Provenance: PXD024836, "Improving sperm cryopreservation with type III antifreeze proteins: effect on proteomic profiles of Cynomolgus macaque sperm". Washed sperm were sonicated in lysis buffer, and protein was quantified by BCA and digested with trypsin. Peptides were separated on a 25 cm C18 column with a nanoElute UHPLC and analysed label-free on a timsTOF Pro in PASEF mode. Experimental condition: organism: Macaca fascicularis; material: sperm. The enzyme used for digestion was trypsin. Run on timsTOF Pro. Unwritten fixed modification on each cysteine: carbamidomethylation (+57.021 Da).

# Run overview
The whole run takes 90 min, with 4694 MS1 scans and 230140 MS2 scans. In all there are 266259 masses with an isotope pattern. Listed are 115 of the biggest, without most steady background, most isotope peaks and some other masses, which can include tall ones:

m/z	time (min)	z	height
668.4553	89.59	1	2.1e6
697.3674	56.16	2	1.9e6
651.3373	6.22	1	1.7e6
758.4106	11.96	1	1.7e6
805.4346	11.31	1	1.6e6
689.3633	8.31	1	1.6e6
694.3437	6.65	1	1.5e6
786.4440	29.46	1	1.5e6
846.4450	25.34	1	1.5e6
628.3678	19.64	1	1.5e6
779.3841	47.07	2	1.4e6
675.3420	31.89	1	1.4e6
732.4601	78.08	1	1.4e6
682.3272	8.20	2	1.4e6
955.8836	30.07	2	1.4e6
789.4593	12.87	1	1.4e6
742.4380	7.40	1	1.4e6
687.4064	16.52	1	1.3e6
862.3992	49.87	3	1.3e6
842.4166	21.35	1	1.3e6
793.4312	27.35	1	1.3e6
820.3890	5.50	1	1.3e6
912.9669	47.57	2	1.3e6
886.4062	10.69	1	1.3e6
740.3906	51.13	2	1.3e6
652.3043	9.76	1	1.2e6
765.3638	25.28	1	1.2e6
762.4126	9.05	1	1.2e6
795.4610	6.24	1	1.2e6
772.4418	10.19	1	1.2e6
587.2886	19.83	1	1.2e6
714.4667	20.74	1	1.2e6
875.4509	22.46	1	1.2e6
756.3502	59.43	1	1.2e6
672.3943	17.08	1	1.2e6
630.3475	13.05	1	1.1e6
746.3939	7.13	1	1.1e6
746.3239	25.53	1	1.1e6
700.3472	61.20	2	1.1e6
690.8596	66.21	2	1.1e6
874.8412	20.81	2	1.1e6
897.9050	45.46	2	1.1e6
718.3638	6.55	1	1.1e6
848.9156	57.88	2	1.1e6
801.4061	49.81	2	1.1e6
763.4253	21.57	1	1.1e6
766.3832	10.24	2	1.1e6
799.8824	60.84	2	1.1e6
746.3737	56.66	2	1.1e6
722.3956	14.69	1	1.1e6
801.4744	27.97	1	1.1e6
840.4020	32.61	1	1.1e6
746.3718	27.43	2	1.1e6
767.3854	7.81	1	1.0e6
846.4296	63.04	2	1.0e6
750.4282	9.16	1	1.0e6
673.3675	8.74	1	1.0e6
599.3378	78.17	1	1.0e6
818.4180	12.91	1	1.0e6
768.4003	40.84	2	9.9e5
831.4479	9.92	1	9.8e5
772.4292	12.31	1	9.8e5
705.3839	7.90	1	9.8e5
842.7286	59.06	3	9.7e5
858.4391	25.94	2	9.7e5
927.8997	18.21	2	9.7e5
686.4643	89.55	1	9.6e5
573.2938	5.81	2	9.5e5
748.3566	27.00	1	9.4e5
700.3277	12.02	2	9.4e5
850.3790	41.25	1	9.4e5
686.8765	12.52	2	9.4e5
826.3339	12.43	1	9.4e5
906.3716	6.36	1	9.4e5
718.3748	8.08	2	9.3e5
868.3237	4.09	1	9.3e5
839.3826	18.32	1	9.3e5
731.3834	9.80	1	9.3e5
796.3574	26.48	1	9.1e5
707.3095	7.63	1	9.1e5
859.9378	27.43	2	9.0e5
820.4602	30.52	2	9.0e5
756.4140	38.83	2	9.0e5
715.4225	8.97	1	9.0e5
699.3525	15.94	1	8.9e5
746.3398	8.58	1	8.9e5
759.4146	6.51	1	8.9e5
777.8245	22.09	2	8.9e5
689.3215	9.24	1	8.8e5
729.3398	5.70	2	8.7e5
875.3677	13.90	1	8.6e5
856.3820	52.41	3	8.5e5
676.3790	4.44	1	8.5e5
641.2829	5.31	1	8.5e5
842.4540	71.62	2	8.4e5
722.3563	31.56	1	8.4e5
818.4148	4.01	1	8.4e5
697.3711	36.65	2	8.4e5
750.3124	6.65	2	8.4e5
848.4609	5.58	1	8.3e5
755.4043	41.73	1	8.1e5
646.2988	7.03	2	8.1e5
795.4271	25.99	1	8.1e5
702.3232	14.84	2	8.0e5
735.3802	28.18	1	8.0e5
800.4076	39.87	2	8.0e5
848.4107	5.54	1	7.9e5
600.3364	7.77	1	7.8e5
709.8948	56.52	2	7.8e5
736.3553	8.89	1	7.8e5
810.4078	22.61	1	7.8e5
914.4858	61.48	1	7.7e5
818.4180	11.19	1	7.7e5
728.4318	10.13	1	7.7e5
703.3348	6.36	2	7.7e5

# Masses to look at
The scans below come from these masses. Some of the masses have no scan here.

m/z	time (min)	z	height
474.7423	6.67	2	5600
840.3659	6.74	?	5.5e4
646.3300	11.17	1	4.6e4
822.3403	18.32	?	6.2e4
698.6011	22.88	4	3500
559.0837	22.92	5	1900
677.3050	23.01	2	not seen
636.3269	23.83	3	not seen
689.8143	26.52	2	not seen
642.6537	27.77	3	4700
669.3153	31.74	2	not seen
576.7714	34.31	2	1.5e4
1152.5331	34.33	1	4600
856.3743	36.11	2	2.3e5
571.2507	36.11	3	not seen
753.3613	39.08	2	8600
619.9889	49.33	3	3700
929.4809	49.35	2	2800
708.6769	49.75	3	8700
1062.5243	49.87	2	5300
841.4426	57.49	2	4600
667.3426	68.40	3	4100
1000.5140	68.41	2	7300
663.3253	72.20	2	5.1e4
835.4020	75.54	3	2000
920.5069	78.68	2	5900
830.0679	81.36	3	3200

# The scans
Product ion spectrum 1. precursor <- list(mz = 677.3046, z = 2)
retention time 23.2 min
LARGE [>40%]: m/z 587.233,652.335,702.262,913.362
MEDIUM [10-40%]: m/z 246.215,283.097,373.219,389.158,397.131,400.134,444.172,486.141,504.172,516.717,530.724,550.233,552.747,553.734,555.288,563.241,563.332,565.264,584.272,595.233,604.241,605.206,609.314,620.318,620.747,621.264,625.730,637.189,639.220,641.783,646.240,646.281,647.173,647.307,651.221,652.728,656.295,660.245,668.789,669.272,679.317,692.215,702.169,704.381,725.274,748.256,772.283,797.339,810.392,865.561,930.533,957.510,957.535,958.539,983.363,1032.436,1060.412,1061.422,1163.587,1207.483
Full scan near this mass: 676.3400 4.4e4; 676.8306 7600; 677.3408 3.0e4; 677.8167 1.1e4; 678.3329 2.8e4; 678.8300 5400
Putative peptide: ADREDDPNFFK (high, 99%)
Interpreted peaks:
530.724: b9++
555.288: y4
584.272: y9++
587.233: b5
595.233: b10-H2O++
604.241: b10++
641.783: y10++
652.335: y5
668.789: p-NH3++
702.262: b6
913.362: b8
1032.436: a9
1060.412: b9
1207.483: b10

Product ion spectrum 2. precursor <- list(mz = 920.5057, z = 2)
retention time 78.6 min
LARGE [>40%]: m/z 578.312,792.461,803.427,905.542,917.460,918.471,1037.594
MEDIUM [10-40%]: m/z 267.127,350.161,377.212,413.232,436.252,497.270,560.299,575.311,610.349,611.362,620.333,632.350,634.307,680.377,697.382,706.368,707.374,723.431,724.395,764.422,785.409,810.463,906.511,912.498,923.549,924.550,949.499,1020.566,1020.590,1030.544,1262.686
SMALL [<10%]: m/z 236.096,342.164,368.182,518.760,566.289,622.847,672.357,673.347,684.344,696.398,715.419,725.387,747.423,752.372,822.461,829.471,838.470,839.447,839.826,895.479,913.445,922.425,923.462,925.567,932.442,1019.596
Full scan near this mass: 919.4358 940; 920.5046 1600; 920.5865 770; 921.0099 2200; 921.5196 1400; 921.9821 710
Putative peptide: ISIPANTLINPQPITTF (fairly high, 90%)
Interpreted peaks:
267.127: y2
350.161: y3-H2O
368.182: y3
413.232: int PITT
436.252: int PQPI
497.270: int PANTL
560.299: y5-H2O
578.312: y5
610.349: int PANTLI
697.382: b7
706.368: y6
785.409: y7-H2O
792.461: b8-H2O
803.427: y7
810.463: b8
905.542: b9-H2O
906.511: b9-NH3
917.460: y8
923.549: b9
1019.596: b10-H2O
1020.566: b10-NH3
1030.544: y9
1037.594: b10
1262.686: b12

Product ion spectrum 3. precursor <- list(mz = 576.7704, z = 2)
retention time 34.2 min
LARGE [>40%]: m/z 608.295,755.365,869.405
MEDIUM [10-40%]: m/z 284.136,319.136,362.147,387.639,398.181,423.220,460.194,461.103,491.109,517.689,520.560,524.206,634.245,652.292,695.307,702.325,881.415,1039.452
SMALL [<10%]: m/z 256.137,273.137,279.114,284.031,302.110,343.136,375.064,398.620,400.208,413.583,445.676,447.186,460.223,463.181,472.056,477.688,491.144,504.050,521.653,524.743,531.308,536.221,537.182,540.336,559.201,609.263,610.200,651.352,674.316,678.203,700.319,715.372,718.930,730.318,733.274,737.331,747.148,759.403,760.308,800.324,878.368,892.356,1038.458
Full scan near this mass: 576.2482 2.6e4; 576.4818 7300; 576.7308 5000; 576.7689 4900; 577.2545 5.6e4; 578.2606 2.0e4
Putative peptide: PWNFGQFEK (fairly high, 95%)
Interpreted peaks:
256.137: a2
284.136: b2
319.136: int NFG
398.181: b3
423.220: y3
608.295: y5
702.325: a6
730.318: b6
755.365: y6
869.405: y7
1038.458: y8-NH3

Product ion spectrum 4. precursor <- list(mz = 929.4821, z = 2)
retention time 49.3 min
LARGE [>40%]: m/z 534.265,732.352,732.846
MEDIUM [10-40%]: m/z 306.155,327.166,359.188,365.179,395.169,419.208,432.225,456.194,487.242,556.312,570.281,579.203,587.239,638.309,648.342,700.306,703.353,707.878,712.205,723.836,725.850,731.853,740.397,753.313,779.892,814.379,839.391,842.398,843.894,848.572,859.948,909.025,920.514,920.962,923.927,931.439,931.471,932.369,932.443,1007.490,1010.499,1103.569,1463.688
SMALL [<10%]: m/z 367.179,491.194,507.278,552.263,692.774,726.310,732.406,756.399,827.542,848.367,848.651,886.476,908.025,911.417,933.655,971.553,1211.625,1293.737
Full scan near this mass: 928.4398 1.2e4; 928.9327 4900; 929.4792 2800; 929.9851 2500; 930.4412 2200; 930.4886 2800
Putative peptide: SLFWLQKPLEEQPDK (fairly high, 90%)
Interpreted peaks:
359.188: y3
487.242: y4
534.265: b4
886.476: b7-NH3
920.962: p-NH3++
1211.625: y10

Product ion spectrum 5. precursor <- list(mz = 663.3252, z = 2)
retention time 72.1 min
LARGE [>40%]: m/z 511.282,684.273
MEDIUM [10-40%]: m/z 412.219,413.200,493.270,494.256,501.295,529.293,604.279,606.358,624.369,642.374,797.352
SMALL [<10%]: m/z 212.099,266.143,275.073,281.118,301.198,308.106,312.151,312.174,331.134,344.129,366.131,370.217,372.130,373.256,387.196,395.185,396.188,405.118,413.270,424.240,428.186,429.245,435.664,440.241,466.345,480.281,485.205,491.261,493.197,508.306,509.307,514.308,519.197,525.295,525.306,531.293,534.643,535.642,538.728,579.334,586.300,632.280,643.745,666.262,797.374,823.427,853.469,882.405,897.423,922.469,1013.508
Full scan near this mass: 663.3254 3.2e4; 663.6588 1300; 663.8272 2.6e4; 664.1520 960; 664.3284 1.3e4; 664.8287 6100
Putative peptide: QTVTVLPGGCFF (fairly high, 90%)
Interpreted peaks:
212.099: b2-H2O
308.106: int CF
312.151: b3-NH3
372.130: int PGGC
412.219: b4-H2O
413.200: b4-NH3
413.270: int VTVL
501.295: a5
511.282: b5-H2O
519.197: int PGGCF
529.293: b5
624.369: b6-H2O
642.374: b6
684.273: y6
797.352: y7
853.469: b9
1013.508: b10

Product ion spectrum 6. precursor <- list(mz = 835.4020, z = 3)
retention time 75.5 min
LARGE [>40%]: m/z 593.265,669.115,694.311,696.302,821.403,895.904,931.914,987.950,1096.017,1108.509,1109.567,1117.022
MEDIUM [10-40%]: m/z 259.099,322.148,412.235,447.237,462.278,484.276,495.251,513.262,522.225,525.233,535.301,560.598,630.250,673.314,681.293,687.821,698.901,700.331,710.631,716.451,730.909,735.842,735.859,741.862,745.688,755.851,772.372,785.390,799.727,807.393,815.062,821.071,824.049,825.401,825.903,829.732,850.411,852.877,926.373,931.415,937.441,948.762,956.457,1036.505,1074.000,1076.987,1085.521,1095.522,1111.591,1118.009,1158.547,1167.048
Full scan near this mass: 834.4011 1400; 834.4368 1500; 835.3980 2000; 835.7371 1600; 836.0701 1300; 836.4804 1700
Putative peptide: TAVSK(carb)IASEMAHEAVELTAAEM(ox)R (low, 40%)
Interpreted peaks:
322.148: y2
513.262: b5-NH3
522.225: y4
593.265: y5
694.311: y6
807.393: y7
895.904: y16++
931.415: y17++
931.914: y17++ 13C
987.950: y18++
1108.509: y20-NH3++
1117.022: y20++

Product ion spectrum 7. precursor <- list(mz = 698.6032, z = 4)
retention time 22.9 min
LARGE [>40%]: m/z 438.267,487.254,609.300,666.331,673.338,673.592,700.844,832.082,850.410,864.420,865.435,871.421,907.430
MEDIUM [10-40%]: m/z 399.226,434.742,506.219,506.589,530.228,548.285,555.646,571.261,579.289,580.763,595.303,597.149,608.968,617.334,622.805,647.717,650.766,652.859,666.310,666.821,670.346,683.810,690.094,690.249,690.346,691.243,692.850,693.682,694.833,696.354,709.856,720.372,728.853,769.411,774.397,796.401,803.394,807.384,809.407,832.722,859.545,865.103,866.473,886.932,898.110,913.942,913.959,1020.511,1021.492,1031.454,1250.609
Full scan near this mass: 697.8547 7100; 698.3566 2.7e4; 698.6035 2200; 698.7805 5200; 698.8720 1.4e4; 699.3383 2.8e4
Putative peptide: TPVSSLRPEPPETGVSHLGPEHPNTR (fairly high, 90%)
Interpreted peaks:
487.254: y4
579.289: y10++
608.968: y17+++
622.805: y11++
673.338: y25++++
673.592: y25++++ 13C
696.354: b13++
700.844: y13++
774.397: b15++
807.384: y15-NH3++
809.407: b16-NH3++
832.082: y23+++
850.410: y7
864.420: y16++
865.103: y24+++
865.435: y24+++ 13C
907.430: y8
1020.511: y9

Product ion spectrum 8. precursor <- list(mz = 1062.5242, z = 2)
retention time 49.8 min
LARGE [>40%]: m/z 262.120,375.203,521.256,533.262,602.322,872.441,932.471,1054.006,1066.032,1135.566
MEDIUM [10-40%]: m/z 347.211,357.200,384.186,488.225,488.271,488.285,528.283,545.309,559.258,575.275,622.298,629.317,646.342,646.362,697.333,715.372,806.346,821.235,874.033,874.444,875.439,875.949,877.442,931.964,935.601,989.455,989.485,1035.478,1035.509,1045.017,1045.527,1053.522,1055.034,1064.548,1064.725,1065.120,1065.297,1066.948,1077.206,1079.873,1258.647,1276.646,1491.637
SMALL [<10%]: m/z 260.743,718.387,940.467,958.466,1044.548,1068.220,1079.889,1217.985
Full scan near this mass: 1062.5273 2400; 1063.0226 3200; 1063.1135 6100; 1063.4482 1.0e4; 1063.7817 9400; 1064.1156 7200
Putative peptide: NFIIGTSDAAVYHLTTDGTK (high, 99%)
Interpreted peaks:
262.120: b2
347.211: a3
375.203: b3
488.285: b4
521.256: y5
528.283: b5-NH3
545.309: b5
622.298: y6
629.317: b6-NH3
646.362: b6
715.372: b7-H2O
872.441: y8
875.439: y17++
931.964: y18++
932.471: y18++ 13C
989.485: b19++
1035.509: y9
1053.522: p-H2O++
1054.006: p-NH3++
1258.647: y12-H2O
1276.646: y12

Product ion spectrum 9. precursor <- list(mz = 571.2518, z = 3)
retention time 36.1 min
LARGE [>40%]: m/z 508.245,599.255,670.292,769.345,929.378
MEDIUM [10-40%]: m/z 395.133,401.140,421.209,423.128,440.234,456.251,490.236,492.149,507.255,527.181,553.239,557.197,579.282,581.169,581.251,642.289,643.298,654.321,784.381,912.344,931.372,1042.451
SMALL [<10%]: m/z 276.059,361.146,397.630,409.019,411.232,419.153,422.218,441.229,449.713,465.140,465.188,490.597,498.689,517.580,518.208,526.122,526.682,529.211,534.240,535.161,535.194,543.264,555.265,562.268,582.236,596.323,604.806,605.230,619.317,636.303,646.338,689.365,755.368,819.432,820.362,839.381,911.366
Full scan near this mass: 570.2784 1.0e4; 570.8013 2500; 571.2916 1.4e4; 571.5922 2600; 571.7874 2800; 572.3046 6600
Putative peptide: HLSTCALCDFCSLK (fairly high, 90%)
Interpreted peaks:
276.059: int CD
395.133: int FCS
421.209: b4-H2O
423.128: int CDF
465.188: y7++
507.255: y4
581.251: b5-H2O
599.255: b5
636.303: y5-H2O
654.321: y5
670.292: b6
769.345: y6
911.366: y7-H2O
912.344: y7-NH3
929.378: y7
1042.451: y8

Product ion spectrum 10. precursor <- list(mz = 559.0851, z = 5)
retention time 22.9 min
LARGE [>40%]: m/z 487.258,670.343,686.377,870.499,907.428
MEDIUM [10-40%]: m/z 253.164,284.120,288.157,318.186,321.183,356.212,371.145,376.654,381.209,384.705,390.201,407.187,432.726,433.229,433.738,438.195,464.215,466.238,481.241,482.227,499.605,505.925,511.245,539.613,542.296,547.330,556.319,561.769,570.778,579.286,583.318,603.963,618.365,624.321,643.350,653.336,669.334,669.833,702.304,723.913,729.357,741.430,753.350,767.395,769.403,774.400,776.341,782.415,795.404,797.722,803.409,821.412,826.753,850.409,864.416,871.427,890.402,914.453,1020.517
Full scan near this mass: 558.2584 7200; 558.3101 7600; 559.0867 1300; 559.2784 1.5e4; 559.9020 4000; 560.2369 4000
Same neutral mass as scan 7, in a different charge state and at about the same time. Recurring here: that scan's b15++, y4, y7, y8, y9, y10++ and y16++.
Putative peptide: TPVSSLRPEPPETGVSHLGPEHPNTR (fairly high, 90%)
Interpreted peaks:
284.120: int GPE
390.201: y3
487.258: y4
570.778: y10-NH3++
579.286: y10++
624.321: y5
741.430: b7
753.350: y6
774.400: b15++
850.409: y7
864.416: y16++
890.402: y8-NH3
907.428: y8
1020.517: y9

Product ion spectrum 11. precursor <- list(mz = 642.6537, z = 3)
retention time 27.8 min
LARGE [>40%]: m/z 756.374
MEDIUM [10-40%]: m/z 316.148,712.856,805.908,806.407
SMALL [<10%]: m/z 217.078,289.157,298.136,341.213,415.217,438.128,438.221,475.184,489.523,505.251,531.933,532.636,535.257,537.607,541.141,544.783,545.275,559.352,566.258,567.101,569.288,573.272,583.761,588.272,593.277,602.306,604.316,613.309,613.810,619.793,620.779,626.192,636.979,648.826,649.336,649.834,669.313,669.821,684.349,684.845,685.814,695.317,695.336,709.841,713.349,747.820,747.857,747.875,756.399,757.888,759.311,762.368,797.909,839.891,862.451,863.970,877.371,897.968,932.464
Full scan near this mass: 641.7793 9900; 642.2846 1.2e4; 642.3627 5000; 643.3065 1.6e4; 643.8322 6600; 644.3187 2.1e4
Putative peptide: DSLVSGAAHRDEELSALR (high, 99%)
Interpreted peaks:
298.136: b3-H2O
316.148: b3
415.217: b4
537.607: y15+++
544.783: y9++
559.352: y5
604.316: y17+++
613.309: y10++
613.810: y10++ 13C
619.793: b12++
636.979: p-NH3+++
648.826: y11++
684.349: y12++
684.845: y12++ 13C
712.856: y13++
747.857: y14-NH3++
756.374: y14++
805.908: y15++
806.407: y15++ 13C
862.451: y16++
932.464: y8

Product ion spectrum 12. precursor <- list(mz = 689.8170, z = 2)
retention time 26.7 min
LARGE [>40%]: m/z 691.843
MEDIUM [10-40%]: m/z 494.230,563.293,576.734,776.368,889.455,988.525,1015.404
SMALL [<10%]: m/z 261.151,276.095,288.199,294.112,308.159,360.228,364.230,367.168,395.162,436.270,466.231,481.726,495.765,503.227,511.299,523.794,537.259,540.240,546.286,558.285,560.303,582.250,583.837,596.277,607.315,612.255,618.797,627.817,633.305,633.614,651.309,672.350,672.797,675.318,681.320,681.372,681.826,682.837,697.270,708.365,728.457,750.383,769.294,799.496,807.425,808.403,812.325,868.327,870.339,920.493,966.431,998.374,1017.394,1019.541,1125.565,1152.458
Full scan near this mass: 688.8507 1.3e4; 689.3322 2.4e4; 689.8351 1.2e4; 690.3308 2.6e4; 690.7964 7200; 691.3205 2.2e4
Putative peptide: LIHFGNDYEDR (high, 99%)
Interpreted peaks:
364.230: b3
511.299: b4
576.734: y9++
582.250: y4
697.270: y5
868.327: y7
998.374: y8-NH3
1015.404: y8
1152.458: y9

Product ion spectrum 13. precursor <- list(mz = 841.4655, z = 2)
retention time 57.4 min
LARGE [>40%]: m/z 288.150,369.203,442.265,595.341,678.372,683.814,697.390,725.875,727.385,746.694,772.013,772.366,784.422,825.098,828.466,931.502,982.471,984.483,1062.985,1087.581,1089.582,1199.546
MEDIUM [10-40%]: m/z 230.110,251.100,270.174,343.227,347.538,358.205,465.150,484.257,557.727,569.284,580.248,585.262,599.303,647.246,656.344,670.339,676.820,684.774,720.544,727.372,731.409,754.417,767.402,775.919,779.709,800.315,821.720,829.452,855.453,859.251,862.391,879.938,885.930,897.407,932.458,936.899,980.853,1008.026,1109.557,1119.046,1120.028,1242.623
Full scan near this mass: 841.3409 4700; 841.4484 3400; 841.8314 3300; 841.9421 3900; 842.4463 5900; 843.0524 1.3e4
Putative peptide: PGDVILTGTPPGVGVFR (very low, 35%)
Interpreted peaks:
595.341: b6
678.372: b7-H2O
731.409: y7
784.422: y16-NH3++
828.466: y8
1087.581: y11

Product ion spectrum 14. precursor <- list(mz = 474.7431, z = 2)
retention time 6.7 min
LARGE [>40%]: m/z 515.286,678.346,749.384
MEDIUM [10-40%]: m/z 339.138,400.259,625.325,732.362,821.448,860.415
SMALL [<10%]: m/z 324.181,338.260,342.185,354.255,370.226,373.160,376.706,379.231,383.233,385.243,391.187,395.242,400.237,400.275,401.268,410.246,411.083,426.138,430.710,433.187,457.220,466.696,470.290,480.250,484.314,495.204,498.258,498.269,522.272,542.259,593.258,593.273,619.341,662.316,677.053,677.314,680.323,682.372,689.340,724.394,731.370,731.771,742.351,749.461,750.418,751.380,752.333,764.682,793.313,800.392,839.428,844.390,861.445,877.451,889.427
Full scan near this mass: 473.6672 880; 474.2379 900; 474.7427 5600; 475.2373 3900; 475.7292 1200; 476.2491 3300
Putative peptide: AQAYDKPR (high, 99%)
Interpreted peaks:
383.233: y3-NH3
400.259: y3
430.710: y7-NH3++
498.258: y4-NH3
515.286: y4
677.314: b6
678.346: y5
731.370: y6-H2O
732.362: y6-NH3
749.384: y6
860.415: y7-NH3

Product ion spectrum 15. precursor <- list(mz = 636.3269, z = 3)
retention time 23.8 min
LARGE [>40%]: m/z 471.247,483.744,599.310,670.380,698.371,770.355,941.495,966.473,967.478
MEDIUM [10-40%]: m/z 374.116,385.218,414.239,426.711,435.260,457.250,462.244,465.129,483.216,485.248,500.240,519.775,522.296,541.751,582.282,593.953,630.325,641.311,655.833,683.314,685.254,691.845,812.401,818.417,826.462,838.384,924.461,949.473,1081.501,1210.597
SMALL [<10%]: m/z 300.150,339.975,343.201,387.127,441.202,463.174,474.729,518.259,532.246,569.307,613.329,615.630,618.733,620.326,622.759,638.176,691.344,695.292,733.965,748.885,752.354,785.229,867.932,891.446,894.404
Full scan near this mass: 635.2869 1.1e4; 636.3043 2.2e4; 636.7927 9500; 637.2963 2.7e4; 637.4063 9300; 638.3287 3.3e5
Putative peptide: RDIDVVKDPVEDELHK (high, 99%)
Interpreted peaks:
374.116: int EDE
385.218: b3
462.244: b8-H2O++
471.247: b8++
474.729: y8-H2O++
483.216: b4-NH3
483.744: y8++
500.240: b4
519.775: b9++
532.246: y9-H2O++
569.307: b10++
582.282: b5-NH3
599.310: b5
630.325: p-H2O+++
641.311: y5
670.380: a6
683.314: int PVEDEL
691.344: b12++
691.845: b12++ 13C
698.371: b6
752.354: y6-H2O
770.355: y6
812.401: b14++
818.417: y14++
826.462: b7
924.461: b8-NH3
941.495: b8
966.473: y8
967.478: y8 13C
1081.501: y9

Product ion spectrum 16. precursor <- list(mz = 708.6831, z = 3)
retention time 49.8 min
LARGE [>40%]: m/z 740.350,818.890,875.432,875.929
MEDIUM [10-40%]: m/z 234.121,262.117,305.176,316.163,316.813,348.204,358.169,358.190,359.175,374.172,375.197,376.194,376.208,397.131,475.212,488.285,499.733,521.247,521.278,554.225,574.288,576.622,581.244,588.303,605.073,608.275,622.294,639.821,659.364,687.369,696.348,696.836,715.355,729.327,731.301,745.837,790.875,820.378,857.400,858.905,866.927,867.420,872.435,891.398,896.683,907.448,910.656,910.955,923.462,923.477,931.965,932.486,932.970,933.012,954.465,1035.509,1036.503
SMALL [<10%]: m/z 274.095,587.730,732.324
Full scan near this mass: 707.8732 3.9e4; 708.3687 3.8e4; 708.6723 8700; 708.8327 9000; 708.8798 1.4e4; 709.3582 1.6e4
The same neutral mass as scan 8, at another charge and at about the same time. The peaks in common include that scan's b3, b4, y5, y6, y8, y9, y17++ and y18++.
Putative peptide: NFIIGTSDAAVYHLTTDGTK (fairly high, 90%)
Interpreted peaks:
234.121: a2
262.117: b2
305.176: y3
358.169: b3-NH3
375.197: b3
488.285: b4
521.247: y5
622.294: y6
696.348: y13++
818.890: y16++
866.927: y17-NH3++
872.435: y8
875.432: y17++
875.929: y17++ 13C
923.462: y18-NH3++
931.965: y18++
1035.509: y9

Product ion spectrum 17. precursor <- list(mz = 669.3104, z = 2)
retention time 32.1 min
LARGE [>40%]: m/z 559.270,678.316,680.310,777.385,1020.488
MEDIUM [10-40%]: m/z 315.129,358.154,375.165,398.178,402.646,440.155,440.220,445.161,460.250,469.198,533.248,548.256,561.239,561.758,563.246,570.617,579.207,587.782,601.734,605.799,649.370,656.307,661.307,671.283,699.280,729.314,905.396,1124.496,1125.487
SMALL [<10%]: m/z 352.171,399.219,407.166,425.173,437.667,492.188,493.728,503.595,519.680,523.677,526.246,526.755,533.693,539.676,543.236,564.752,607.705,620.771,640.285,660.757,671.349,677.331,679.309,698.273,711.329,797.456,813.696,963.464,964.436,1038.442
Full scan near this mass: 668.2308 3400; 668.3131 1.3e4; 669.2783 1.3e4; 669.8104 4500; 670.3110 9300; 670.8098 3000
Putative peptide: YGPGWVSMANAGK (high, 99%)
Interpreted peaks:
375.165: b4
398.178: int GPGW
460.250: y5
533.248: a5
543.236: b5-H2O
559.270: y11++
561.239: b5
587.782: y12++
661.307: y7-NH3
678.316: y7
777.385: y8
963.464: y9
1020.488: y10

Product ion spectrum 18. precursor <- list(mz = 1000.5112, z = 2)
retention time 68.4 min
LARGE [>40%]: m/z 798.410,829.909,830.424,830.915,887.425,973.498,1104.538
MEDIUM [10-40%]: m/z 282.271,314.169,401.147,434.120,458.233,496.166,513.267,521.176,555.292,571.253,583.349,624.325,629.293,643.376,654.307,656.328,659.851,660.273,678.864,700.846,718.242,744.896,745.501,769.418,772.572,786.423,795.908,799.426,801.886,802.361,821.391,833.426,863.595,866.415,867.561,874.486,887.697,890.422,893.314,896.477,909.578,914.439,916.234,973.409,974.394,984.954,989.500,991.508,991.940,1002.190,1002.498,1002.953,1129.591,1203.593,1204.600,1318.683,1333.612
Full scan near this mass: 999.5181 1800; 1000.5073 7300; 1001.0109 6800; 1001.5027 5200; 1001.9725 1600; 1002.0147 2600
Putative peptide: LLDPMGGIVMTNDGNAILR (fairly high, 85%)
Interpreted peaks:
643.376: y6
821.391: y16-NH3++
829.909: y16++
887.425: y17++
896.477: b9
973.498: y9
991.508: p-H2O++
1104.538: y10
1203.593: y11
1204.600: y11 13C

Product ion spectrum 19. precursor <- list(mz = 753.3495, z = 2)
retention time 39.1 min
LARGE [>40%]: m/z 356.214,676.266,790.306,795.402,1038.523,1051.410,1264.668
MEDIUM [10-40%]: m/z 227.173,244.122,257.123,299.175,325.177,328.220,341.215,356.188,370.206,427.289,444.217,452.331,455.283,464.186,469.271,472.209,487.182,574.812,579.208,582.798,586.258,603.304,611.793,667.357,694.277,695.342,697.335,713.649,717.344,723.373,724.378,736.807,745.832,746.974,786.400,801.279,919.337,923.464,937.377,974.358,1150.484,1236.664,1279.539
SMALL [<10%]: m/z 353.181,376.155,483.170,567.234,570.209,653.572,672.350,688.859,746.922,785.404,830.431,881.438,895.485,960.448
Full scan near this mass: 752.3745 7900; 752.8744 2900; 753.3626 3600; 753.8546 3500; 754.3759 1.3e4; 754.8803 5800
Putative peptide: ILEVNFNPDCER (high, 99%)
Interpreted peaks:
227.173: b2
328.220: a3
356.214: b3
376.155: int NFN
427.289: a4
455.283: b4
464.186: y3
567.234: y9-NH3++
579.208: y4
676.266: y5
790.306: y6
830.431: b7
937.377: y7
1051.410: y8
1150.484: y9
1279.539: y10

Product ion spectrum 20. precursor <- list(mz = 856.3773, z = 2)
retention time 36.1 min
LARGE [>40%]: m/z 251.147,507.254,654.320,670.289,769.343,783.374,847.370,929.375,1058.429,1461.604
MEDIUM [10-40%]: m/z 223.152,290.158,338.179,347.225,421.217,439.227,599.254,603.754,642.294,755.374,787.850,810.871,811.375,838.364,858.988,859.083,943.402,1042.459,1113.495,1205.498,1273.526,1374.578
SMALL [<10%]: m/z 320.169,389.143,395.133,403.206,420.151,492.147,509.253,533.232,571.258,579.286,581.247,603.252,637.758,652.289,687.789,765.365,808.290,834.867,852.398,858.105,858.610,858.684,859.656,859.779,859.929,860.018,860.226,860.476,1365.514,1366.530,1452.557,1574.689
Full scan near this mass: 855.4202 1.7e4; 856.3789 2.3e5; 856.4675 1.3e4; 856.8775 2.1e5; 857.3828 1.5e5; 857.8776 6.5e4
Same neutral mass as scan 9, at another charge and at about the same time. The peaks in common include that scan's b5, b6, y4, y5, y6, y7 and y8.
Putative peptide: HLSTCALCDFCSLK (high, 99%)
Interpreted peaks:
223.152: a2
251.147: b2
320.169: b3-H2O
338.179: b3
347.225: y3
389.143: int LCD
395.133: int FCS
420.151: int STCA
421.217: b4-H2O
439.227: b4
507.254: y4
571.258: a5
581.247: b5-H2O
599.254: b5
603.252: b10++
642.294: a6
654.320: y5
670.289: b6
687.789: y11++
755.374: a7
765.365: b7-H2O
769.343: y6
783.374: b7
787.850: y13++
847.370: p-H2O++
929.375: y7
943.402: b8
1042.459: y8
1058.429: b9
1113.495: y9
1205.498: b10
1273.526: y10
1365.514: b11
1374.578: y11
1452.557: b12
1461.604: y12
1574.689: y13

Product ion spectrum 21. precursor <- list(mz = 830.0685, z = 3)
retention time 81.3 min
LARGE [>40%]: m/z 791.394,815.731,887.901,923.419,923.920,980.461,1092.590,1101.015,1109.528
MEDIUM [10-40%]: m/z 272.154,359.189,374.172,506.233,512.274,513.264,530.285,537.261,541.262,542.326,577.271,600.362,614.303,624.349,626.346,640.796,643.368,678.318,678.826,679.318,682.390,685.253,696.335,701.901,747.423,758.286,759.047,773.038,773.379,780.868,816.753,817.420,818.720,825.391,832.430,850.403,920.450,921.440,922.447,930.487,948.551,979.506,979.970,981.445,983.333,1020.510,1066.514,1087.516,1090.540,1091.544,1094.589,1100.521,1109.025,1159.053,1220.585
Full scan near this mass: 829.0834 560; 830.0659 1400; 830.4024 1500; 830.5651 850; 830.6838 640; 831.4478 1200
Putative peptide: TAVSK(carb)IASEMAHEAVELTAAEMR (fairly high, 90%)
Interpreted peaks:
272.154: b3
359.189: b4
506.233: y4
512.274: b5-H2O
513.264: b5-NH3
530.285: b5
537.261: y10-NH3++
577.271: y5
626.346: b6-NH3
643.368: b6
678.318: y6
678.826: y12++
773.379: y7-H2O
791.394: y7
887.901: y16++
920.450: y8
923.419: y17++
923.920: y17++ 13C
930.487: b9
979.970: y18++
1090.540: y10
1091.544: y10 13C
1100.521: y20-NH3++
1109.025: y20++
1109.528: y20++ 13C

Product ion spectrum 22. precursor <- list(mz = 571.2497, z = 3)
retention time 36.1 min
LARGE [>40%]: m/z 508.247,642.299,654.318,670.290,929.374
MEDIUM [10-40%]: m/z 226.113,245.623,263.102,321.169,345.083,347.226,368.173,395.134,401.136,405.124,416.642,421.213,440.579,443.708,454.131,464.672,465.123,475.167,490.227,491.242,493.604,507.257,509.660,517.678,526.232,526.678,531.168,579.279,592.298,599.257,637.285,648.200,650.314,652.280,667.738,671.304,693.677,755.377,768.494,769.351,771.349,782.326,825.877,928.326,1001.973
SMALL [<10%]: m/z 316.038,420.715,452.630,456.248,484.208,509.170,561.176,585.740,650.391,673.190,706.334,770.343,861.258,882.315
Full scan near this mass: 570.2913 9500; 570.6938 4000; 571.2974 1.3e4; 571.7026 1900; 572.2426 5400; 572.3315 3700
The same precursor as scan 9 and at about the same time. The peaks in common include scan 9's b5, b6, y4, y5, y6 and y7.
Putative peptide: HLSTCALCDFCSLK (high, 99%)
Interpreted peaks:
245.623: y4-NH3++
347.226: y3
395.134: int FCS
421.213: b4-H2O
490.227: y4-NH3
507.257: y4
599.257: b5
637.285: y5-NH3
642.299: a6
652.280: b6-H2O
654.318: y5
670.290: b6
769.351: y6
929.374: y7

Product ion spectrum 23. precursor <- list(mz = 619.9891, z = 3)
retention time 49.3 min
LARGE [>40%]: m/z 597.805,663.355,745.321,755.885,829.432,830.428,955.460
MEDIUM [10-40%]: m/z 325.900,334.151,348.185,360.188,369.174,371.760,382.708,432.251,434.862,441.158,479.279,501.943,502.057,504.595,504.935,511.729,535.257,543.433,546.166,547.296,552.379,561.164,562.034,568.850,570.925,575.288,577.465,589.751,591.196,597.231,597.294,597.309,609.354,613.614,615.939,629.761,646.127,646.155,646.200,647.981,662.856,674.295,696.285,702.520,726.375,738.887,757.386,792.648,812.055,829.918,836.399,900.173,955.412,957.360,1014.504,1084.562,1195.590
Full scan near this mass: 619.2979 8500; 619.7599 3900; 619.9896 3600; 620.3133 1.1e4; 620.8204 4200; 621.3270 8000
Putative peptide: SLFWLQKPLEEQPDK (fairly high, 90%)
Interpreted peaks:
348.185: b3
575.288: int FWLQ
597.309: y10-H2O++
597.805: y10-NH3++
662.856: y11++
745.321: y6
755.885: y12++
757.386: b6-H2O
829.432: y13++
955.460: y8

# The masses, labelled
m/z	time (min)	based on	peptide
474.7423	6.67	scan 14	AQAYDKPR
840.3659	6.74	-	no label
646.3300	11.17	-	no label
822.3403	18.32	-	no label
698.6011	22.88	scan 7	TPVSSLRPEPPETGVSHLGPEHPNTR
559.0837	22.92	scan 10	TPVSSLRPEPPETGVSHLGPEHPNTR
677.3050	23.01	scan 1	ADREDDPNFFK
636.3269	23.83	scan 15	RDIDVVKDPVEDELHK
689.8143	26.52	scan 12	LIHFGNDYEDR
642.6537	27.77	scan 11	DSLVSGAAHRDEELSALR
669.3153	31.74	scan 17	YGPGWVSMANAGK
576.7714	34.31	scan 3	PWNFGQFEK
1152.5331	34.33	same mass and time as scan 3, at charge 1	PWNFGQFEK
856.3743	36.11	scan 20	HLSTCALCDFCSLK
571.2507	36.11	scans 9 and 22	HLSTCALCDFCSLK
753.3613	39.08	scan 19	ILEVNFNPDCER
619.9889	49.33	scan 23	SLFWLQKPLEEQPDK
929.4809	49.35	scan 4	SLFWLQKPLEEQPDK
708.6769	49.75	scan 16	NFIIGTSDAAVYHLTTDGTK
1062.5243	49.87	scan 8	NFIIGTSDAAVYHLTTDGTK
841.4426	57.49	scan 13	PGDVILTGTPPGVGVFR (only a guess)
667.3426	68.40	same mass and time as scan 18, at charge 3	LLDPMGGIVMTNDGNAILR
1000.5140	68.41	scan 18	LLDPMGGIVMTNDGNAILR
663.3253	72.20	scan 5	QTVTVLPGGCFF
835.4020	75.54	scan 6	TAVSK(carb)IASEMAHEAVELTAAEM(ox)R (only a guess)
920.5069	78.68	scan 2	ISIPANTLINPQPITTF
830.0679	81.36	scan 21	TAVSK(carb)IASEMAHEAVELTAAEMR